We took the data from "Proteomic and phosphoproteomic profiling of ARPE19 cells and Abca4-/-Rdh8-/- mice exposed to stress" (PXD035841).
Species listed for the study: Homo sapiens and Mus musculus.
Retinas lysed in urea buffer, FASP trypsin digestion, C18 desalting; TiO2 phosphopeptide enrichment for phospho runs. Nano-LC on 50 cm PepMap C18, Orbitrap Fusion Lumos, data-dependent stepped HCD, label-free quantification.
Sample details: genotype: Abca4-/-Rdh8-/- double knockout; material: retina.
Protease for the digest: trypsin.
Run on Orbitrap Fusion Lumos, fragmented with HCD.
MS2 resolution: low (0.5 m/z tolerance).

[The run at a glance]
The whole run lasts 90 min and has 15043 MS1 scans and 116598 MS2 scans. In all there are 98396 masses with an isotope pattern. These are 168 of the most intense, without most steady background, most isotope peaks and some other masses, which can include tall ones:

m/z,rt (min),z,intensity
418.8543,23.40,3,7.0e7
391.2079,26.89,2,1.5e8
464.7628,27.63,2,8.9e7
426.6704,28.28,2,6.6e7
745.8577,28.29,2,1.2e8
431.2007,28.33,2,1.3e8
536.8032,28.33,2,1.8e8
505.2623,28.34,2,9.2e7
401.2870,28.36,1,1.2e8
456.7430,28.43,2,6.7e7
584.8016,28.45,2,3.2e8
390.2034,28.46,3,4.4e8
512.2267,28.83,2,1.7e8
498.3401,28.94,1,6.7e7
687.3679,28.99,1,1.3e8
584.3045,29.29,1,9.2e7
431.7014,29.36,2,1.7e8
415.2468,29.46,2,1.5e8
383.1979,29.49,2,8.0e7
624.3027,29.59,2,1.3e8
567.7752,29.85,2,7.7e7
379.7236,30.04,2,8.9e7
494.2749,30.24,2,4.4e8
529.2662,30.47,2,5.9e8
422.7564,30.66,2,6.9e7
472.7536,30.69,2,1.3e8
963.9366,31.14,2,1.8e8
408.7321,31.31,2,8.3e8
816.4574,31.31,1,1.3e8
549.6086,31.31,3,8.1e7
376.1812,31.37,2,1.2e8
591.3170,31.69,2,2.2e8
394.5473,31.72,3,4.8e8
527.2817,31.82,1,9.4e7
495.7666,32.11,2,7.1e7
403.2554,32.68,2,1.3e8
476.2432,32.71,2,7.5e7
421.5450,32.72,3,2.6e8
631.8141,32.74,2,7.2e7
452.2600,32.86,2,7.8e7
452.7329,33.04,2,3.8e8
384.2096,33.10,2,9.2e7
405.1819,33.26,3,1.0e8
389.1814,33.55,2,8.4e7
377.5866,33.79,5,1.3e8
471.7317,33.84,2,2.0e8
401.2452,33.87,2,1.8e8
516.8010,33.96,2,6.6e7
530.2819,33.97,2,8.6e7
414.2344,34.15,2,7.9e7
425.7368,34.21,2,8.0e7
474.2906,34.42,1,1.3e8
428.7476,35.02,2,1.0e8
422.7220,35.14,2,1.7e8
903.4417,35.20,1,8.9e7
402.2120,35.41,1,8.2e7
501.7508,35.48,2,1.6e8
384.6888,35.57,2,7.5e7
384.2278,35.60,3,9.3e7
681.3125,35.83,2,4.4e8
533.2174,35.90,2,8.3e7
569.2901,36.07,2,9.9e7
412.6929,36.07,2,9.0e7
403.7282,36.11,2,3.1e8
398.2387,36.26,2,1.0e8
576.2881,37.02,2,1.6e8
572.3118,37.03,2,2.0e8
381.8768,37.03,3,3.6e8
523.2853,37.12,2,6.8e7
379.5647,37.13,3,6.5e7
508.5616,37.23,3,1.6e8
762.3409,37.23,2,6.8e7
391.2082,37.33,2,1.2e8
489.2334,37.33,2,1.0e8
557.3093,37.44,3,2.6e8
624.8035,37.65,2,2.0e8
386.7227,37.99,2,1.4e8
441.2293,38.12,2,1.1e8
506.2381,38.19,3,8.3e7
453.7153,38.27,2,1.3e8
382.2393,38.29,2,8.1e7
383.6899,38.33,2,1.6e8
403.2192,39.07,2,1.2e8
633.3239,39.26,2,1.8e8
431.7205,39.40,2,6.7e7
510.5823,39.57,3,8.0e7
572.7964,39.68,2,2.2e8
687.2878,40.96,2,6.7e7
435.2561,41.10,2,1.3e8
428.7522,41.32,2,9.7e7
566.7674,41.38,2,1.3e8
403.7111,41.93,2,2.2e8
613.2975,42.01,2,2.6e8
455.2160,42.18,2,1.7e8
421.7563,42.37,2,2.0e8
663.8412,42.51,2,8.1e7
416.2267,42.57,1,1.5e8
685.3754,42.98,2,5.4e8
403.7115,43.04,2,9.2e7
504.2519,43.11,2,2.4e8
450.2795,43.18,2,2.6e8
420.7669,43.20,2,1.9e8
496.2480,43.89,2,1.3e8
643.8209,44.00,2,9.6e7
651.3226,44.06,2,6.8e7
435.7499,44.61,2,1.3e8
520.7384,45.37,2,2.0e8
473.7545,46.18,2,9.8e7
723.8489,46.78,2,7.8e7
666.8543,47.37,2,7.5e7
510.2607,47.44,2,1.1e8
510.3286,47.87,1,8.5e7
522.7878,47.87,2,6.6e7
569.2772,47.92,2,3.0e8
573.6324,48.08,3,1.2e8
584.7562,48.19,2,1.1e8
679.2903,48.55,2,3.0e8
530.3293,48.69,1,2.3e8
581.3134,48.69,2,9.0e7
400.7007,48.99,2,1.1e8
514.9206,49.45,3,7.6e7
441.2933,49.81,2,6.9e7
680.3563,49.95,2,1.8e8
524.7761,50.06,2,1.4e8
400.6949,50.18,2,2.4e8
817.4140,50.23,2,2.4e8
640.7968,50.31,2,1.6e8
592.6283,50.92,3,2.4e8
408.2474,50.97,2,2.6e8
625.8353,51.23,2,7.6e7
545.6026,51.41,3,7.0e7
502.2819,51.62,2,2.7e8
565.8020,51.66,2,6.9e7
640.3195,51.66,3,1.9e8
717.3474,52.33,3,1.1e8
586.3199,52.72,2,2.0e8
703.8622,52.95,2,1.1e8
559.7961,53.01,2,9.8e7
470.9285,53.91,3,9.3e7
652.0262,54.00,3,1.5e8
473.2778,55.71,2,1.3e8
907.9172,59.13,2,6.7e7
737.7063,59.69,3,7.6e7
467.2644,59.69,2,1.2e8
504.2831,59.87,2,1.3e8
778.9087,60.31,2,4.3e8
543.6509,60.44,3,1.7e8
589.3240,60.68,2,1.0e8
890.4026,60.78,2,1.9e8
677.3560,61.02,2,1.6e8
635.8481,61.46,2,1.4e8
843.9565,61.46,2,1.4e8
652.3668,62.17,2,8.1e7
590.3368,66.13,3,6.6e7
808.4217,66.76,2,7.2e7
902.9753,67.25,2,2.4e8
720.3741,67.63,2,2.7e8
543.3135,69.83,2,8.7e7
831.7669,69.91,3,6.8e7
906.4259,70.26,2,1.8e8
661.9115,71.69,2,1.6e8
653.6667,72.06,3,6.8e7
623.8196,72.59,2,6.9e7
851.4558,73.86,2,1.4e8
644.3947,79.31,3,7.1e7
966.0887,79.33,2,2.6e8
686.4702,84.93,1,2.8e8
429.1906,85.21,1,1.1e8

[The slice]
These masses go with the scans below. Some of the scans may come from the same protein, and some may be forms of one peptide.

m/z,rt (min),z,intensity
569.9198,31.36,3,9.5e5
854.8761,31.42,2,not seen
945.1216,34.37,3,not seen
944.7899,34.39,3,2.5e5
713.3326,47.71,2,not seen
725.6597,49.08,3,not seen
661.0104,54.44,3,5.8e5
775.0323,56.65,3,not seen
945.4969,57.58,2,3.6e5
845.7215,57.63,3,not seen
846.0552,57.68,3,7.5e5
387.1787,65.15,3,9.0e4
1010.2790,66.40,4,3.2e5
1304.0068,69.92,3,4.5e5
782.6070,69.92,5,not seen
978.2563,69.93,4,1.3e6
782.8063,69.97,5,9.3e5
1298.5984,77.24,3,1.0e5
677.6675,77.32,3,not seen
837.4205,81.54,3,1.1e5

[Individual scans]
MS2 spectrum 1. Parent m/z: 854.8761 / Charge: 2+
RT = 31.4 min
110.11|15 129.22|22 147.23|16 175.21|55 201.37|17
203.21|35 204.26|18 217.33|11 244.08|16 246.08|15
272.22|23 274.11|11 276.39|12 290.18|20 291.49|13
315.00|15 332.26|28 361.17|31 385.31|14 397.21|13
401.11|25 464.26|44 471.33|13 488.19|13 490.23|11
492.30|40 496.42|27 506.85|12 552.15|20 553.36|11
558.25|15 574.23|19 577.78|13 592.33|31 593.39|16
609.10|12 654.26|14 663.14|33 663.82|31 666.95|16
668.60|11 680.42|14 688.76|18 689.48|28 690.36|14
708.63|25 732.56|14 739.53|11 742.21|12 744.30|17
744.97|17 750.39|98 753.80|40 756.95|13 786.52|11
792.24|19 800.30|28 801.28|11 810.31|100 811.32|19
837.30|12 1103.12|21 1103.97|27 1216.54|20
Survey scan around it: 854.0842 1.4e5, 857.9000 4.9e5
Peak labels: y2 276.39, y4 464.26, y5 592.33, y6 663.14, y7 800.30, y7^2 401.11, y11 1216.54, y11^2 609.10, y13^2 753.80, b2 203.21, b3 332.26, b4 492.30, y1 or a2 175.21, imm. H 110.11, y7+i 801.28
Proposed peptides:
1. MAEC[Carbamidomethyl]LSESHAQSTTR at M+1 (confidence 99%)
Protein: Potassium voltage-gated channel subfamily V member 2 (Kcnv2, Q8CFS6)

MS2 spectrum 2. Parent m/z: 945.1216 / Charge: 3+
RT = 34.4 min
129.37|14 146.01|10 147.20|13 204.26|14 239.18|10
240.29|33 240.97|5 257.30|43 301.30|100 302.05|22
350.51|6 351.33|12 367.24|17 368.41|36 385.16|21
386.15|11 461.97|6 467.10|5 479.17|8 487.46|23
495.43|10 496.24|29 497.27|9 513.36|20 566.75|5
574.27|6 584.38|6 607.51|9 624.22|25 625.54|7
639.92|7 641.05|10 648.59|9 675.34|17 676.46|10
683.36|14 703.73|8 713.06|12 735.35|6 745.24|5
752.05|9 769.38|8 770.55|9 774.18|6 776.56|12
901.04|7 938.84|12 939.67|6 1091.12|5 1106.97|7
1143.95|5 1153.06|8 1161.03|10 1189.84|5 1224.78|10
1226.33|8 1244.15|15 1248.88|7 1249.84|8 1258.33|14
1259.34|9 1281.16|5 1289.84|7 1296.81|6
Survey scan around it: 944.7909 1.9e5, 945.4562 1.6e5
Peak labels: y1 147.20, y2 204.26, y3 301.30, y4 487.46, y5 574.27, y6 675.34, y10^2 584.38, y11^2 648.59, y13^2 776.56, y19^2 1161.03, y20^2 1224.78, b2 257.30, b3 385.16, b4 513.36, b2-H2O 239.18, b2-NH3 240.29, b3-H2O 367.24, b3-NH3 368.41, b4-H2O 495.43, b4-NH3 496.24, b6 or b12^2 769.38, parent-H2O^3 938.84, b4-NH3+i 497.27, y6+i 676.46
Proposed peptides:
1. QQQQQQQQQQQQQQQHVTSWPGK at M+1 (confidence 25%)
2. QQQQQQQQQQQQQ[Deamidated]QQHVTSWPGK (confidence 20%)
3. QQQQQQQQQQQQQQ[Deamidated]QHVTSWPGK (confidence 10%)
4. QQQQQQQQQQQQQQQ[Deamidated]HVTSWPGK (confidence 10%)
Protein: Vascular endothelial zinc finger 1 (VEZF1, Q14119, Homo sapiens), if the peptide is right

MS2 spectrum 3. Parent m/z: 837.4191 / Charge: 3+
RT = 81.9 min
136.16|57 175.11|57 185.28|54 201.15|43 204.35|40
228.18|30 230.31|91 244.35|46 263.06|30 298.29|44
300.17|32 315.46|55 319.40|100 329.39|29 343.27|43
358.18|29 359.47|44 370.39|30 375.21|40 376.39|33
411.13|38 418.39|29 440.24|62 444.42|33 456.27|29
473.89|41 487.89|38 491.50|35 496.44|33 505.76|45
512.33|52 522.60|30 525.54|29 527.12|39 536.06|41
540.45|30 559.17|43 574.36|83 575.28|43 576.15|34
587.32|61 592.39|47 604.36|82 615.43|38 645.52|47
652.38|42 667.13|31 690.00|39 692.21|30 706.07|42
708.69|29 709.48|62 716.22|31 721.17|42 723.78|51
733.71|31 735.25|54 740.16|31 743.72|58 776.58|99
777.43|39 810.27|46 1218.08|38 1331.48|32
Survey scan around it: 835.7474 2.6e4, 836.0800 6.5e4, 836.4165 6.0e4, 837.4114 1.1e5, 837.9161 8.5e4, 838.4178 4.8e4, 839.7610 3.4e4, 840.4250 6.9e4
Peak labels: y1 175.11, y3 359.47, y5 574.36, y6 645.52, y7 776.58, y13^2 740.16, b2 185.28, b3 298.29, b7^2 370.39, imm. Y 136.16, y7+i 777.43
Proposed peptides:
1. LAILAEQYEQSINEMMASQALR at M+1 (confidence 75%)
2. LAILAEQYEQSIN[Deamidated]EMMASQALR (confidence 5%)
Protein: Serine/threonine-protein kinase TAO3 (Taok3, Q8BYC6), if the peptide is right

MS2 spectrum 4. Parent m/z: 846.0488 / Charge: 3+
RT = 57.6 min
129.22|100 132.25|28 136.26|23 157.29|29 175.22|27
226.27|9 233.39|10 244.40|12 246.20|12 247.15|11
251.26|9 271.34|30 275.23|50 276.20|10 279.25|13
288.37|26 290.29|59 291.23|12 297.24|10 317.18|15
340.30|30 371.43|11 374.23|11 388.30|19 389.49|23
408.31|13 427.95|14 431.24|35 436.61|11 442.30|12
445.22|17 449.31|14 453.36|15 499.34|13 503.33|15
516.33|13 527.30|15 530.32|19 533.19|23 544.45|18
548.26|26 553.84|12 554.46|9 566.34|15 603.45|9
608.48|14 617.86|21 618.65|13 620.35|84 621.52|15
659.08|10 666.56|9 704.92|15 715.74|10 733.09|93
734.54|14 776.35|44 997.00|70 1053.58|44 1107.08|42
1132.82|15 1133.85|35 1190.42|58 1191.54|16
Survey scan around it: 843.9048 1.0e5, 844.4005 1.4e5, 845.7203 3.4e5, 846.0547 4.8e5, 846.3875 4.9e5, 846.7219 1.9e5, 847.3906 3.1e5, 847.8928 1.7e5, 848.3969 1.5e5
Peak labels: no assignments
Proposed peptides: not identified

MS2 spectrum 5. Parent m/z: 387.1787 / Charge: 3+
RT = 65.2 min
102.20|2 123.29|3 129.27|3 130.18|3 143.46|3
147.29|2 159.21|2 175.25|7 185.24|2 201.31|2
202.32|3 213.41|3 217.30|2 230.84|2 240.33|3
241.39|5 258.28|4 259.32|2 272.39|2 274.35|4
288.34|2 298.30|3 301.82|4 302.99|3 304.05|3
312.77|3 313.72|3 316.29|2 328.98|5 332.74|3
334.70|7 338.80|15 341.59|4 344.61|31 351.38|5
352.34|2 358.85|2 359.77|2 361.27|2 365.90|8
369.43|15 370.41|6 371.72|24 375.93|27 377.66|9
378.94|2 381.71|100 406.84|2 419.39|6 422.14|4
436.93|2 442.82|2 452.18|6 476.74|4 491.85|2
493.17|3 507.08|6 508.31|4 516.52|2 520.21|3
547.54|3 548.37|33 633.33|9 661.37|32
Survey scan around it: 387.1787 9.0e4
Peak labels: y1 175.25, y3 369.43, y8^3 344.61, b2 258.28, y8-H2O^3 338.80
Proposed peptides:
1. QEEEKM[Oxidation]HGR (confidence 75%)
Protein: Protein FAM81A (FAM81A, Q8TBF8, Homo sapiens), if the peptide is right

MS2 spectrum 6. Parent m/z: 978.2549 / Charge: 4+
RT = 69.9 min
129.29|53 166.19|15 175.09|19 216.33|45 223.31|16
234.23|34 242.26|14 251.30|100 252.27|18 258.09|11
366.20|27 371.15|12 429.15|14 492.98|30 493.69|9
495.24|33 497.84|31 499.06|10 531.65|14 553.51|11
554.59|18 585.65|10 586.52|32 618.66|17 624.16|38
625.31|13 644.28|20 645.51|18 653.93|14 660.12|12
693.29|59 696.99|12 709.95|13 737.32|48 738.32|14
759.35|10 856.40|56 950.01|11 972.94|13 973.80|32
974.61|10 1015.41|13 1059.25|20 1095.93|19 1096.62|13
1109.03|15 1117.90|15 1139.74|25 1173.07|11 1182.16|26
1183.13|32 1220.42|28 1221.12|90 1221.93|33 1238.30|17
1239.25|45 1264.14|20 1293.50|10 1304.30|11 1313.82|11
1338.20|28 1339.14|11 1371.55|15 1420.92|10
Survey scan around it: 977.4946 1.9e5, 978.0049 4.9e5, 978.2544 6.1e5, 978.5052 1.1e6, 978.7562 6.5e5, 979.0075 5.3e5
Peak labels: y1 175.09, y6 644.28, y7 759.35, y8 856.40, y9^2 492.98, y20^2 1117.90, y22^2 1238.30, y24^2 1338.20, y32^3 1220.42, b2 251.30, b3 366.20, b4 495.24, b5 624.16, b6 737.32, b8^2 497.84, b9^2 554.59, b10^2 618.66, b11^2 or y18-H2O^3 653.93, parent-H2O^4 973.80, b5+i 625.31, b6+i 738.32
Proposed peptides:
1. LHDEEIQELQAQIQEQHVQIDVDVSKPDLTAALR at M+1 (confidence 25%)
2. LHDEEIQELQAQIQEQ[Deamidated]HVQIDVDVSKPDLTAALR (confidence 20%)
3. LHDEEIQELQAQIQEQHVQ[Deamidated]IDVDVSKPDLTAALR (confidence 15%)
4. LHDEEIQELQAQIQ[Deamidated]EQHVQIDVDVSKPDLTAALR (confidence 15%)
Protein: Vimentin (Vim, P20152), if the peptide is right

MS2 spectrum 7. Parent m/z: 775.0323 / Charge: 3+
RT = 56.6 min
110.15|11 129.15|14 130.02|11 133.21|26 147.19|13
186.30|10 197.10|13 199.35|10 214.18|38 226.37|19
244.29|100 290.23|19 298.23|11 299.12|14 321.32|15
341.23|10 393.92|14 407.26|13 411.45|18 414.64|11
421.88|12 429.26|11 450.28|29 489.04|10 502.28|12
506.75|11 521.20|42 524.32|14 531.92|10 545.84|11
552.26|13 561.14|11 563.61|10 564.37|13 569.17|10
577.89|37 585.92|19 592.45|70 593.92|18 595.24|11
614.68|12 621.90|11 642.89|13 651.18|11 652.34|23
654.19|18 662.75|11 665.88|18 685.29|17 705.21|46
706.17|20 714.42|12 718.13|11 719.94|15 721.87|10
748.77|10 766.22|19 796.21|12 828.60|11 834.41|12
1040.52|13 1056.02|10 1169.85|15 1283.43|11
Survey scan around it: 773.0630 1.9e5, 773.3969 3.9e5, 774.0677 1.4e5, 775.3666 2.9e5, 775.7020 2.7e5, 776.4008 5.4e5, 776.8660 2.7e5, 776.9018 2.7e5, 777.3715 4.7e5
Peak labels: y1 147.19, y2 244.29, y3 407.26, y5 592.45, y6 705.21, y7 834.41, y9^2 577.89, y10 1283.43, y16^3 652.34, b2 214.18, b6 564.37, b11 1169.85, y1-H2O 129.15, b2-NH3 197.10, a2 186.30, y4 or b10^2 521.20, b18^2 or b10 1040.52, imm. H 110.15, y6+i 706.17
Proposed peptides:
1. VNVGGHSYLLEC[Carbamidomethyl]C[Carbamidomethyl]ELANYPK (confidence 99%)
Protein: Potassium voltage-gated channel subfamily V member 2 (Kcnv2, Q8CFS6)

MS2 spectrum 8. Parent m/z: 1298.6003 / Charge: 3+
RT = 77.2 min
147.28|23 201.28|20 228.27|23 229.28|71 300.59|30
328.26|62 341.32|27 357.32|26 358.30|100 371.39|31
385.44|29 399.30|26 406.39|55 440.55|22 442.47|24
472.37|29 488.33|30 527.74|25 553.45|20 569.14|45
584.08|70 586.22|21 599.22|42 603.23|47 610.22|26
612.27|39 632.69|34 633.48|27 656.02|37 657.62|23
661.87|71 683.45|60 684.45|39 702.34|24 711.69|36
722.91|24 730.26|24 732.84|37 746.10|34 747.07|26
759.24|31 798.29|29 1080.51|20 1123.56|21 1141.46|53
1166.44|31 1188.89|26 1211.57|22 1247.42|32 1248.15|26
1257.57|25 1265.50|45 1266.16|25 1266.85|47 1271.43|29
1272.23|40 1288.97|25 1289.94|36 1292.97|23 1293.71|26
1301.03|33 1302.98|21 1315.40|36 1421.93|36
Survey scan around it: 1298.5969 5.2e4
Peak labels: y1 147.28, y3 406.39, y4 569.14, y5 683.45, y6 798.29, y10 1271.43, b2 228.27, b11^2 584.08, b13^2 661.87, b14 1421.93, b14^2 711.69, b24^2 1211.57, b25^2 1247.42, y9-NH3 1123.56, b26-H2O^2 1302.98, y35^3 or b12 1265.50
Proposed peptides:
1. VQAEHSESGQLVGVDLSTGEPMVAAEMGVWDNYC[Carbamidomethyl]VK at M+1 (confidence 75%)
2. VQAEHSESGQLVGVDLSTGEPMVAAEMGVWDN[Deamidated]YC[Carbamidomethyl]VK (confidence 10%)
Protein: T-complex protein 1 subunit zeta (Cct6a, P80317)

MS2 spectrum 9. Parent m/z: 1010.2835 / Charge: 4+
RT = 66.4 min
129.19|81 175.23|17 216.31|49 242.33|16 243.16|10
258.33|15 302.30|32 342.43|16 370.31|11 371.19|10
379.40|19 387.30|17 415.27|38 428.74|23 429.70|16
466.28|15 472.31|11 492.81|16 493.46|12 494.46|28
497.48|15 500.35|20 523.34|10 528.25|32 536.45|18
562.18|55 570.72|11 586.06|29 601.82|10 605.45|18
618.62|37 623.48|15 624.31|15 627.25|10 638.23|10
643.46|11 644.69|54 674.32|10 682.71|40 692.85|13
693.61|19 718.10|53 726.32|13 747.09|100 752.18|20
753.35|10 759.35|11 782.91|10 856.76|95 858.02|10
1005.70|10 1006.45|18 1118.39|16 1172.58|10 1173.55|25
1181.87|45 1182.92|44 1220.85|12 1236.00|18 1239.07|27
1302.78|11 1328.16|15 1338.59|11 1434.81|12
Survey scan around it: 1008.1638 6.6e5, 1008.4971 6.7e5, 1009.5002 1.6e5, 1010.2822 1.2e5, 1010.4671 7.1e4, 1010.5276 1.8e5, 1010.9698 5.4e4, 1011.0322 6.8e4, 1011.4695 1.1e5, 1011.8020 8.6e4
Peak labels: y1 175.23, y6 644.69, y8 856.76, y11^2 586.06, y21^2 1181.87, b2 242.33, b3 379.40, b4 494.46, b5 623.48, b8^2 497.48, b9^2 562.18, b10 1236.00, b10^2 618.62, b11^2 682.71, b12^2 718.10, y3-NH3 342.43, b5-H2O 605.45
Proposed peptides:
1. KLHDEEIQELQAQIQEQHVQIDVDVSKPDLTAALR at M+1 (confidence 70%)
Protein: Vimentin (Vim, P20152), if the peptide is right

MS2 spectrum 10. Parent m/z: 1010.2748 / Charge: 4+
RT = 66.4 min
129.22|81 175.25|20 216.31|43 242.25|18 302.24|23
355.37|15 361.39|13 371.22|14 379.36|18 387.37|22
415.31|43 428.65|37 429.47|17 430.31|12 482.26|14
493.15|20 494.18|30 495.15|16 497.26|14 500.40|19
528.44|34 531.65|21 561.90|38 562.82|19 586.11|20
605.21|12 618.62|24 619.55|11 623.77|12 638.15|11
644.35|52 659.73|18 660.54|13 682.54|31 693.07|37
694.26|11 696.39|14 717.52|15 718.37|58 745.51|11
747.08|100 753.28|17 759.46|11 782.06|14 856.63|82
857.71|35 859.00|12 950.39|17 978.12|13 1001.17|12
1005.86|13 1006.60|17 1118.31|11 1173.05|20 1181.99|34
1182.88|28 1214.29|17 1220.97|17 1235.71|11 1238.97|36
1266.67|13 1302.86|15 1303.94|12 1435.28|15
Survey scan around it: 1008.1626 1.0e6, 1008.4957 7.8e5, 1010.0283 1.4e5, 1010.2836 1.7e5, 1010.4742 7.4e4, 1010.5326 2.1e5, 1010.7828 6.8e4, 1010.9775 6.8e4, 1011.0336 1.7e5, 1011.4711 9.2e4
Peak labels: y1 175.25, y5 531.65, y6 644.35, y7 759.46, y8 856.63, y9^2 493.15, y11^2 586.11, y13^2 693.07, y20^2 1118.31, y21^2 1181.99, y22^2 1238.97, y23^2 1302.86, y32^3 1220.97, y33^3 1266.67, b2 242.25, b3 379.36, b4 494.18, b9^2 561.90, b10 1235.71, b10^2 618.62, b11^2 682.54, b13^2 782.06, b3-H2O 361.39, parent-H2O^4 1005.86, y8+i 857.71
Proposed peptides:
1. KLHDEEIQELQAQIQEQ[Deamidated]HVQIDVDVSKPDLTAALR (confidence 30%)
2. KLHDEEIQELQAQIQEQHVQ[Deamidated]IDVDVSKPDLTAALR (confidence 25%)
3. KLHDEEIQELQAQIQ[Deamidated]EQHVQIDVDVSKPDLTAALR (confidence 15%)
4. KLHDEEIQELQ[Deamidated]AQIQEQHVQIDVDVSKPDLTAALR (confidence 5%)
Positional isomers that this scan does not fully resolve.
Protein: Vimentin (Vim, P20152), if the peptide is right

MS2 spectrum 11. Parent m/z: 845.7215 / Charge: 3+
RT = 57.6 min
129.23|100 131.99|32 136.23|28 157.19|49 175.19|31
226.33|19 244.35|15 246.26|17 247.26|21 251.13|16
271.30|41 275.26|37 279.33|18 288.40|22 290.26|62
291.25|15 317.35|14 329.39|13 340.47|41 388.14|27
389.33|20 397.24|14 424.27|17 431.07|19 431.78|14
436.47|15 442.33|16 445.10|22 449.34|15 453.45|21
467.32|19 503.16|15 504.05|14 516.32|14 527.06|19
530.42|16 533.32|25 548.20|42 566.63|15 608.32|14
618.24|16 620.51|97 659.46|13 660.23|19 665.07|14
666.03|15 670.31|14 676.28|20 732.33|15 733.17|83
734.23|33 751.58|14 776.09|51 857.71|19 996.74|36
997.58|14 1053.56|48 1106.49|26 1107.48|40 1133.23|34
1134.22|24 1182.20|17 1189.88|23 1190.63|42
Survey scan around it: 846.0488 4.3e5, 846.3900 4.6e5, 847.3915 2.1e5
Peak labels: y1 175.19, y2 290.26, y5 533.32, y6 620.51, y10 1106.49, y11^2 618.24, y14^2 732.33, y15^2 776.09, y16^2 857.71, y18^2 996.74, y18^3 665.07, y20^2 1133.23, b2 157.19, b3 271.30, b4 431.07, b6 659.46, y3-NH3 388.14, a2 129.23, y5-NH3 or a5 516.32, imm. Y 136.23
Proposed peptides:
1. GVNC[Carbamidomethyl]IDYYSGGDKPYLISGADDR (confidence 99%)
Protein: Coatomer subunit beta' (Copb2, O55029)

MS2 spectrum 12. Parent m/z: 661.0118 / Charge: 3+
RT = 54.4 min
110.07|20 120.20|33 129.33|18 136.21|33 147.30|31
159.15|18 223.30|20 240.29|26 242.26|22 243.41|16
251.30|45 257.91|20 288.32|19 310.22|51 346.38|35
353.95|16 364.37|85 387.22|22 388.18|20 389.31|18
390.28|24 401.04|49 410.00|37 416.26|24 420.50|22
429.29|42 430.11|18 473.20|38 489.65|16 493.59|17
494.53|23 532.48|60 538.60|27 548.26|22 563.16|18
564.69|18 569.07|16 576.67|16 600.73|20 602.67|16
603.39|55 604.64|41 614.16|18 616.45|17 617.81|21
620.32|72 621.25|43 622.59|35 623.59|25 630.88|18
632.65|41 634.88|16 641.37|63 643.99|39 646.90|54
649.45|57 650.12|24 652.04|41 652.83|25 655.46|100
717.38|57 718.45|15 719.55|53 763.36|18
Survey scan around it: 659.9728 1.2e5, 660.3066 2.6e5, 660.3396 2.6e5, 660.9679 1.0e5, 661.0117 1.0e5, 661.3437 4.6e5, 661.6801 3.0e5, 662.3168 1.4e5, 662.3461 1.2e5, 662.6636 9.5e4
Peak labels: y1 147.30, y2 310.22, y3 473.20, y4 620.32, y5 719.55, b2 251.30, b3 364.37, b5 532.48, b6 603.39, b7 717.38, b8^2 410.00, a2 223.30, imm. H 110.07, imm. F 120.20, imm. Y 136.21, b7+i 718.45
Proposed peptides:
1. HLIPAANTGESK[Carbamyl]VFYYK (confidence 90%)
Protein: 14-3-3 protein epsilon (Ywhae, P62259)

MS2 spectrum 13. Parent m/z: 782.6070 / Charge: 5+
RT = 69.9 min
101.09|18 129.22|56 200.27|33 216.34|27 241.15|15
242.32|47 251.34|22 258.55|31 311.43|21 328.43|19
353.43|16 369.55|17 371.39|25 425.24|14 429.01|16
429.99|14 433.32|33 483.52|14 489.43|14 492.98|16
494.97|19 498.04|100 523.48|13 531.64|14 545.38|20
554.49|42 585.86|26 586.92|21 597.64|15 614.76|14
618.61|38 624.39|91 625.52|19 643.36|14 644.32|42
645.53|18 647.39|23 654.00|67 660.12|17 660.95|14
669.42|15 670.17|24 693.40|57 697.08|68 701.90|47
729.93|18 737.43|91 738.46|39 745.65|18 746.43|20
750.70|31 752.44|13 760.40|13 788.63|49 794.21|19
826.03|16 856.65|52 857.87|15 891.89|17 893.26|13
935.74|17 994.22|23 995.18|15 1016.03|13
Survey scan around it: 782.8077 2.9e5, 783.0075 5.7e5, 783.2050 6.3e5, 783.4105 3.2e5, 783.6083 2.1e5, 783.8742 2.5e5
Peak labels: y5 531.64, y6 644.32, y8 856.65, y8^2 429.01, y9^2 492.98, y14^2 750.70, y20^3 745.65, y22^3 826.03, b2 251.34, b5 624.39, b6 737.43, b6^2 369.55, b7^2 433.32, b8^2 498.04, b9^2 554.49, b10^2 618.61, b11^2 654.00, b5+i 625.52, b6+i 738.46
Proposed peptides:
1. LHDEEIQELQAQIQEQHVQIDVDVSKPDLTAALR (confidence 99%)
Protein: Vimentin (Vim, P20152)

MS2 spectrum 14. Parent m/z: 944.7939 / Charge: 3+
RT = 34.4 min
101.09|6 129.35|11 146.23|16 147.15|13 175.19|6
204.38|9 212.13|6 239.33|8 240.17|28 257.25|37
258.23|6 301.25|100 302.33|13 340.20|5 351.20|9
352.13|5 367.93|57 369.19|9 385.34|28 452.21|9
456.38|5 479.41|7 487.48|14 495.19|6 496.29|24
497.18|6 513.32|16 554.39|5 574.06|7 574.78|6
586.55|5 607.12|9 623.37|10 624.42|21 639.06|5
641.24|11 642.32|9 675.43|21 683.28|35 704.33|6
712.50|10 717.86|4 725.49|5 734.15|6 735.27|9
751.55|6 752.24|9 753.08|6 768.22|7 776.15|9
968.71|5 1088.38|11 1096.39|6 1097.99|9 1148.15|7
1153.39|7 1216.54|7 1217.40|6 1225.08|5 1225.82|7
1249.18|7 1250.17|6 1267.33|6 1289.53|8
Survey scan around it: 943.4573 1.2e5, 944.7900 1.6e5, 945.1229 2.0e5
Peak labels: y2 204.38, y3 301.25, y4 487.48, y6 675.43, y8^2 456.38, y12^2 712.50, y16^2 968.71, b2 257.25, b3 385.34, b4 513.32, b5 641.24, b2-H2O 239.33, b2-NH3 240.17, b4-NH3 496.29, b5-H2O 623.37, b5-NH3 624.42, b6-H2O 751.55, a1 101.09, b2^2 or y1-H2O 129.35, b4-NH3+i 497.18
Proposed peptides:
1. QQQQQQQQQQQQQQQHVTSWPGK (confidence 99%)
Protein: Vascular endothelial zinc finger 1 (VEZF1, Q14119, Homo sapiens)

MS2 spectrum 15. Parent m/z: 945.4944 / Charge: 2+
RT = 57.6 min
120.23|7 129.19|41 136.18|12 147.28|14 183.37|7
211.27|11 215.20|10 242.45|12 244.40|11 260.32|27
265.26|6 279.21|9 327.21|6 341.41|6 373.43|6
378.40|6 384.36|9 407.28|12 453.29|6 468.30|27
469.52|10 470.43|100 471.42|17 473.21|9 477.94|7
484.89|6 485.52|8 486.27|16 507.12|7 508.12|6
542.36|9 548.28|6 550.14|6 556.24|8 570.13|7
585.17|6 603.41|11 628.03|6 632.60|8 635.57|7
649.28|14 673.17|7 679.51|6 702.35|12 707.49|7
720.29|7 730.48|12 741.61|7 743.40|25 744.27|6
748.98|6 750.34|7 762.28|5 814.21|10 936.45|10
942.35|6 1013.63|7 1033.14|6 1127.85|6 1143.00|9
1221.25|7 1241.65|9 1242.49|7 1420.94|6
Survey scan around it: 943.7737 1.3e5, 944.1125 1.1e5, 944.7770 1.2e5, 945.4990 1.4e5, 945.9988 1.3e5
Peak labels: y1 147.28, y2 260.32, y3 373.43, y4 470.43, y7 743.40, y8 814.21, y9 942.35, y10 1013.63, y12 1241.65, b4 486.27, b5 649.28, y1-H2O 129.19, y4-NH3 453.29, b4-H2O 468.30, b6-H2O 730.48, a2 215.20, a6 720.29, parent-H2O^2 936.45, imm. Y 136.18, y4+i 471.42, y7+i 744.27, y12+i 1242.49
Proposed peptides:
1. EIKDYVEAQAGTDPLLK (confidence 99%)
Protein: Guanine nucleotide-binding protein G(I)/G(S)/G(O) subunit gamma-T2 (Gngt2, Q61017)

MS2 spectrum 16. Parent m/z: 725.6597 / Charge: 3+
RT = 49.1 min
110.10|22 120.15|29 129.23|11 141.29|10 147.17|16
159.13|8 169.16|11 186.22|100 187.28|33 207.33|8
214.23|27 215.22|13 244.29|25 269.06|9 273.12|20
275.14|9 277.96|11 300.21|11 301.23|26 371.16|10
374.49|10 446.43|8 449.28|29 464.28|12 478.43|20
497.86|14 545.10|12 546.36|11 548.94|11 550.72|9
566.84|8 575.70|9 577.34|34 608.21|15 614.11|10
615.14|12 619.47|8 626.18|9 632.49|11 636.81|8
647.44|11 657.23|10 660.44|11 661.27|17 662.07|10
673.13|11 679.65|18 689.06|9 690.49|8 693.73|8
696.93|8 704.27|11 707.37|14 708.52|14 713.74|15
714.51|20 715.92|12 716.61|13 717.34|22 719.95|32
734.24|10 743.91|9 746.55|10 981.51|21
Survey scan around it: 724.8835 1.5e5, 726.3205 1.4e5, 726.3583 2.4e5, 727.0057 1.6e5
Peak labels: y1 147.17, y4 478.43, y5 577.34, y6 714.51, y11^2 615.14, y12^2 679.65, y13^2 743.91, y18^2 981.51, b2 214.23, y1-H2O 129.23, a2 186.22, a3 301.23, parent-H2O^3 719.95, imm. H 110.10
Proposed peptides:
1. NVDDSASEESN[Deamidated]QALHVAMEK (confidence 25%)
2. NVDDSASEESNQ[Deamidated]ALHVAMEK (confidence 20%)
3. NVDDSASEESNQALHVAMEK at M+1 (confidence 10%)
Protein: Golgin subfamily A member 2 (Golga2, Q921M4), if the peptide is right

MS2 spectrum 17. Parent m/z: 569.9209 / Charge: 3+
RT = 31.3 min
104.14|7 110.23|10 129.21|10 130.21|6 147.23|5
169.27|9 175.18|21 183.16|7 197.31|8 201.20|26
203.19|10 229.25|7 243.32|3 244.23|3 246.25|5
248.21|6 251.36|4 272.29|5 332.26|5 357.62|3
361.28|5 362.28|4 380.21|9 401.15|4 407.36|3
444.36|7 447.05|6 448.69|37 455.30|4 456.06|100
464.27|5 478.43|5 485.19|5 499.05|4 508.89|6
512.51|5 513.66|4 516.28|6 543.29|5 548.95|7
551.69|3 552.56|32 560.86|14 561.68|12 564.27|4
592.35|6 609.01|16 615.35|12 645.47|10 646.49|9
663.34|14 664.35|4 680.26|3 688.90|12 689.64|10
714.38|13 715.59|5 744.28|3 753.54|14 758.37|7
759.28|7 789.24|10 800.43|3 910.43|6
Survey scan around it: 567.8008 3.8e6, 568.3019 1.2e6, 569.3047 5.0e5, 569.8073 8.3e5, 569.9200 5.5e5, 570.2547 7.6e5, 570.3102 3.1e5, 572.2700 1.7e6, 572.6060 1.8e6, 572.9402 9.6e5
Peak labels: y1 175.18, y4 464.27, y5 592.35, y6 663.34, y7 800.43, y8^2 444.36, y9^2 508.89, y10^2 552.56, y11^2 609.01, y12^2 688.90, y13^2 753.54, y14^2 789.24, b2 203.19, y6-H2O 645.47, imm. H 110.23, y6+i 664.35
Proposed peptides:
1. MAEC[Carbamidomethyl]LSESHAQSTTR (confidence 99%)
Protein: Potassium voltage-gated channel subfamily V member 2 (Kcnv2, Q8CFS6)

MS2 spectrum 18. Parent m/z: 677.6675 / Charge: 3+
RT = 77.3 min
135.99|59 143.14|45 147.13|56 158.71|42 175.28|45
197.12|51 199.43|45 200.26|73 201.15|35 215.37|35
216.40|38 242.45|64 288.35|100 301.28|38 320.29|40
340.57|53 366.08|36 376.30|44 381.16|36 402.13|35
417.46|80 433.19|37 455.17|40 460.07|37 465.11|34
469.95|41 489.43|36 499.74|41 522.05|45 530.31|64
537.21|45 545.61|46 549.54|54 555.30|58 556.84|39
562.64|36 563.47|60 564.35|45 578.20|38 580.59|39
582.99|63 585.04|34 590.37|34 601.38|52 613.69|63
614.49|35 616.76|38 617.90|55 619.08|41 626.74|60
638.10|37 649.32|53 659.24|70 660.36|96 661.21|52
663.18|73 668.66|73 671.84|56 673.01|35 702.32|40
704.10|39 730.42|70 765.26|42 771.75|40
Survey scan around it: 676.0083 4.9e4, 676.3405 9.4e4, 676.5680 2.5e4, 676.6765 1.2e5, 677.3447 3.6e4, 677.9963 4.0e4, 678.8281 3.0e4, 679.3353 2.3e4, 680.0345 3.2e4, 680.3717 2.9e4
Peak labels: no assignments
Proposed peptides: unassigned

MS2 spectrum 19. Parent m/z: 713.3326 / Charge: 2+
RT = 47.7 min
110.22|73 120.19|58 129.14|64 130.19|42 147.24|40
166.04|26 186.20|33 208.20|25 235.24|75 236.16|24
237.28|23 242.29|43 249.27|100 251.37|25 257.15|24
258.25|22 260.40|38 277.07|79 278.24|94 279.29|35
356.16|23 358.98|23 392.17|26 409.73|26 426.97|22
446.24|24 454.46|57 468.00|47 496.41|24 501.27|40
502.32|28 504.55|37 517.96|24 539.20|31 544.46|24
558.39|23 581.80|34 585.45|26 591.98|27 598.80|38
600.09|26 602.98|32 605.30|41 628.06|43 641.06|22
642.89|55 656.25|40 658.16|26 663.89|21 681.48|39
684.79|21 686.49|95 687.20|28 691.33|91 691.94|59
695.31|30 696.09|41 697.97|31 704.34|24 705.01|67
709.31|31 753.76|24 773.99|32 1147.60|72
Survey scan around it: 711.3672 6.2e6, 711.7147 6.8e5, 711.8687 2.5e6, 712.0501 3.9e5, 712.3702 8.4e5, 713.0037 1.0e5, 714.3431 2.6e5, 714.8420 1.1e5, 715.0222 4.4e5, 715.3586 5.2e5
Peak labels: y1 147.24, y2 260.40, y6 686.49, y9^2 517.96, b2 277.07, b3 392.17, y1-H2O 129.14, y2-H2O 242.29, a2 249.27, parent-H2O^2 704.34
Proposed peptides:
1. FEDC[Carbamidomethyl]TSPETVIK (confidence 80%)
Protein: ATP-dependent RNA helicase DHX8 (Dhx8, A2A4P0), if the peptide is right

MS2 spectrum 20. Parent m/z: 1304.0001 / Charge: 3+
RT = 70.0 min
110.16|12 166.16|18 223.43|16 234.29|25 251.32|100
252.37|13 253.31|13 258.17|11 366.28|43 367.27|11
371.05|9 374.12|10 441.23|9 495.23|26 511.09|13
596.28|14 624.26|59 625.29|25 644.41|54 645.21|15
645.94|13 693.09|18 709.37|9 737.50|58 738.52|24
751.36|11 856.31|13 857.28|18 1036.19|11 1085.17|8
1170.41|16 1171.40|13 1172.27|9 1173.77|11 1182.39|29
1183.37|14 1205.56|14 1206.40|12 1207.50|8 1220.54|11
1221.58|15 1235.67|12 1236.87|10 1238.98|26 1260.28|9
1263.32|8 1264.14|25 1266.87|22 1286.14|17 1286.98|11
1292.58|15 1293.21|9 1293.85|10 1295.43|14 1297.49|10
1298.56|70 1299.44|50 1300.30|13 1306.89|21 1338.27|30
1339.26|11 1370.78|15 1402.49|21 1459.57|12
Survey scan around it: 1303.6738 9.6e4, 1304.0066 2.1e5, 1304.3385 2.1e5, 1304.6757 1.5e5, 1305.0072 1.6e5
Peak labels: y6 644.41, y13^2 693.09, y21^2 1182.39, y22^2 1238.98, y24^2 1338.27, y25^2 1402.49, b2 251.32, b3 366.28, b4 495.23, b5 624.26, b6 737.50, b10 1235.67, b11 1306.89, b17^2 1036.19, b23^2 1370.78, imm. H 110.16, b3+i 367.27, b5+i 625.29, b6+i 738.52
Proposed peptides:
1. LHDEEIQELQAQIQEQ[Deamidated]HVQIDVDVSKPDLTAALR (confidence 30%)
2. LHDEEIQELQAQIQ[Deamidated]EQHVQIDVDVSKPDLTAALR (confidence 30%)
3. LHDEEIQELQAQIQEQHVQ[Deamidated]IDVDVSKPDLTAALR (confidence 20%)
4. LHDEEIQELQAQ[Deamidated]IQEQHVQIDVDVSKPDLTAALR (confidence 5%)
Positional isomers that this scan does not fully resolve.
Protein: Vimentin (Vim, P20152)

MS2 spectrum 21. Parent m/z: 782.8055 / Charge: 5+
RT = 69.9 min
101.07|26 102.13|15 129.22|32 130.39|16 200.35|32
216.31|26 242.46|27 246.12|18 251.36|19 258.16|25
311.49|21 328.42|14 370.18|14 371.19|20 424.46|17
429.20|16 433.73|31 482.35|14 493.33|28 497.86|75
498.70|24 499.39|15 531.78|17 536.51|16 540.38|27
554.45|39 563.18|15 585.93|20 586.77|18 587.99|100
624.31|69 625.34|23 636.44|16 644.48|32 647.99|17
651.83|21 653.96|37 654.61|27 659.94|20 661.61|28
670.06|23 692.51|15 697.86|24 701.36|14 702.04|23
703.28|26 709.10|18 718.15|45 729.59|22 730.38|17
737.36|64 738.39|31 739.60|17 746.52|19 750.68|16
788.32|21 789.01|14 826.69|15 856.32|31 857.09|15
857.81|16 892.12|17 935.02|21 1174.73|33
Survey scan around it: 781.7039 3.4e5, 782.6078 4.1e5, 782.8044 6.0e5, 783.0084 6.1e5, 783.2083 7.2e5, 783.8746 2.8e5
Peak labels: y6 644.48, y8 856.32, y10^2 536.51, y11^2 585.93, y14^2 750.68, y18^3 659.94, y21^3 788.32, y25^3 935.02, b2 251.36, b5 624.31, b6 737.36, b8^2 497.86, b9^2 554.45, b11^2 653.96, b12^2 718.15, b5+i 625.34, b6+i 738.39
Proposed peptides:
1. LHDEEIQELQAQIQEQHVQIDVDVSKPDLTAALR at M+1 (confidence 65%)
2. LHDEEIQELQAQ[Deamidated]IQEQHVQIDVDVSKPDLTAALR (confidence 5%)
Protein: Vimentin (Vim, P20152), if the peptide is right

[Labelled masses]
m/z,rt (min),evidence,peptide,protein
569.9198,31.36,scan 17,MAEC[Carbamidomethyl]LSESHAQSTTR,Kcnv2
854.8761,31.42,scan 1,MAEC[Carbamidomethyl]LSESHAQSTTR at M+1,Kcnv2
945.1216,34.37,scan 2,QQQQQQQQQQQQQQQHVTSWPGK at M+1 (only a guess),"VEZF1, if the peptide is right"
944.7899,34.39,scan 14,QQQQQQQQQQQQQQQHVTSWPGK,VEZF1
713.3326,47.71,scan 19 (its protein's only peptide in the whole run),FEDC[Carbamidomethyl]TSPETVIK (uncertain),"Dhx8, if the peptide is right (rests on one peptide)"
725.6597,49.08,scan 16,NVDDSASEESN[Deamidated]QALHVAMEK (only a guess),"Golga2, if the peptide is right"
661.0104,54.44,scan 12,HLIPAANTGESK[Carbamyl]VFYYK,Ywhae
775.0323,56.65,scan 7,VNVGGHSYLLEC[Carbamidomethyl]C[Carbamidomethyl]ELANYPK,Kcnv2
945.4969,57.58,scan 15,EIKDYVEAQAGTDPLLK,Gngt2
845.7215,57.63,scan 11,GVNC[Carbamidomethyl]IDYYSGGDKPYLISGADDR,Copb2
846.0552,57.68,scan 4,no label,-
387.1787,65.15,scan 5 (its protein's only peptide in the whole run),QEEEKM[Oxidation]HGR (uncertain),"FAM81A, if the peptide is right (rests on one peptide)"
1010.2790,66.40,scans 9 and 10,KLHDEEIQELQAQIQEQHVQIDVDVSKPDLTAALR at M+1 (uncertain),"Vim, if the peptide is right"
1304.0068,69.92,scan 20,LHDEEIQELQAQIQEQ[Deamidated]HVQIDVDVSKPDLTAALR (site uncertain),Vim
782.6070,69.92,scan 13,LHDEEIQELQAQIQEQHVQIDVDVSKPDLTAALR,Vim
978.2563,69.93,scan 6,LHDEEIQELQAQIQEQHVQIDVDVSKPDLTAALR at M+1 (only a guess),"Vim, if the peptide is right"
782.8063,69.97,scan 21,LHDEEIQELQAQIQEQHVQIDVDVSKPDLTAALR at M+1 (uncertain),"Vim, if the peptide is right"
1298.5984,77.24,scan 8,VQAEHSESGQLVGVDLSTGEPMVAAEMGVWDNYC[Carbamidomethyl]VK at M+1 (modification uncertain),Cct6a
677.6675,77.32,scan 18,no label,-
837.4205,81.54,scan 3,LAILAEQYEQSINEMMASQALR at M+1 (uncertain),"Taok3, if the peptide is right"

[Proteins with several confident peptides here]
- Scans 1, 7 and 17: 2 peptides of Potassium voltage-gated channel subfamily V member 2 (Kcnv2, Q8CFS6). These scans cover residues 109-128 and 545-559 of its 562 residues.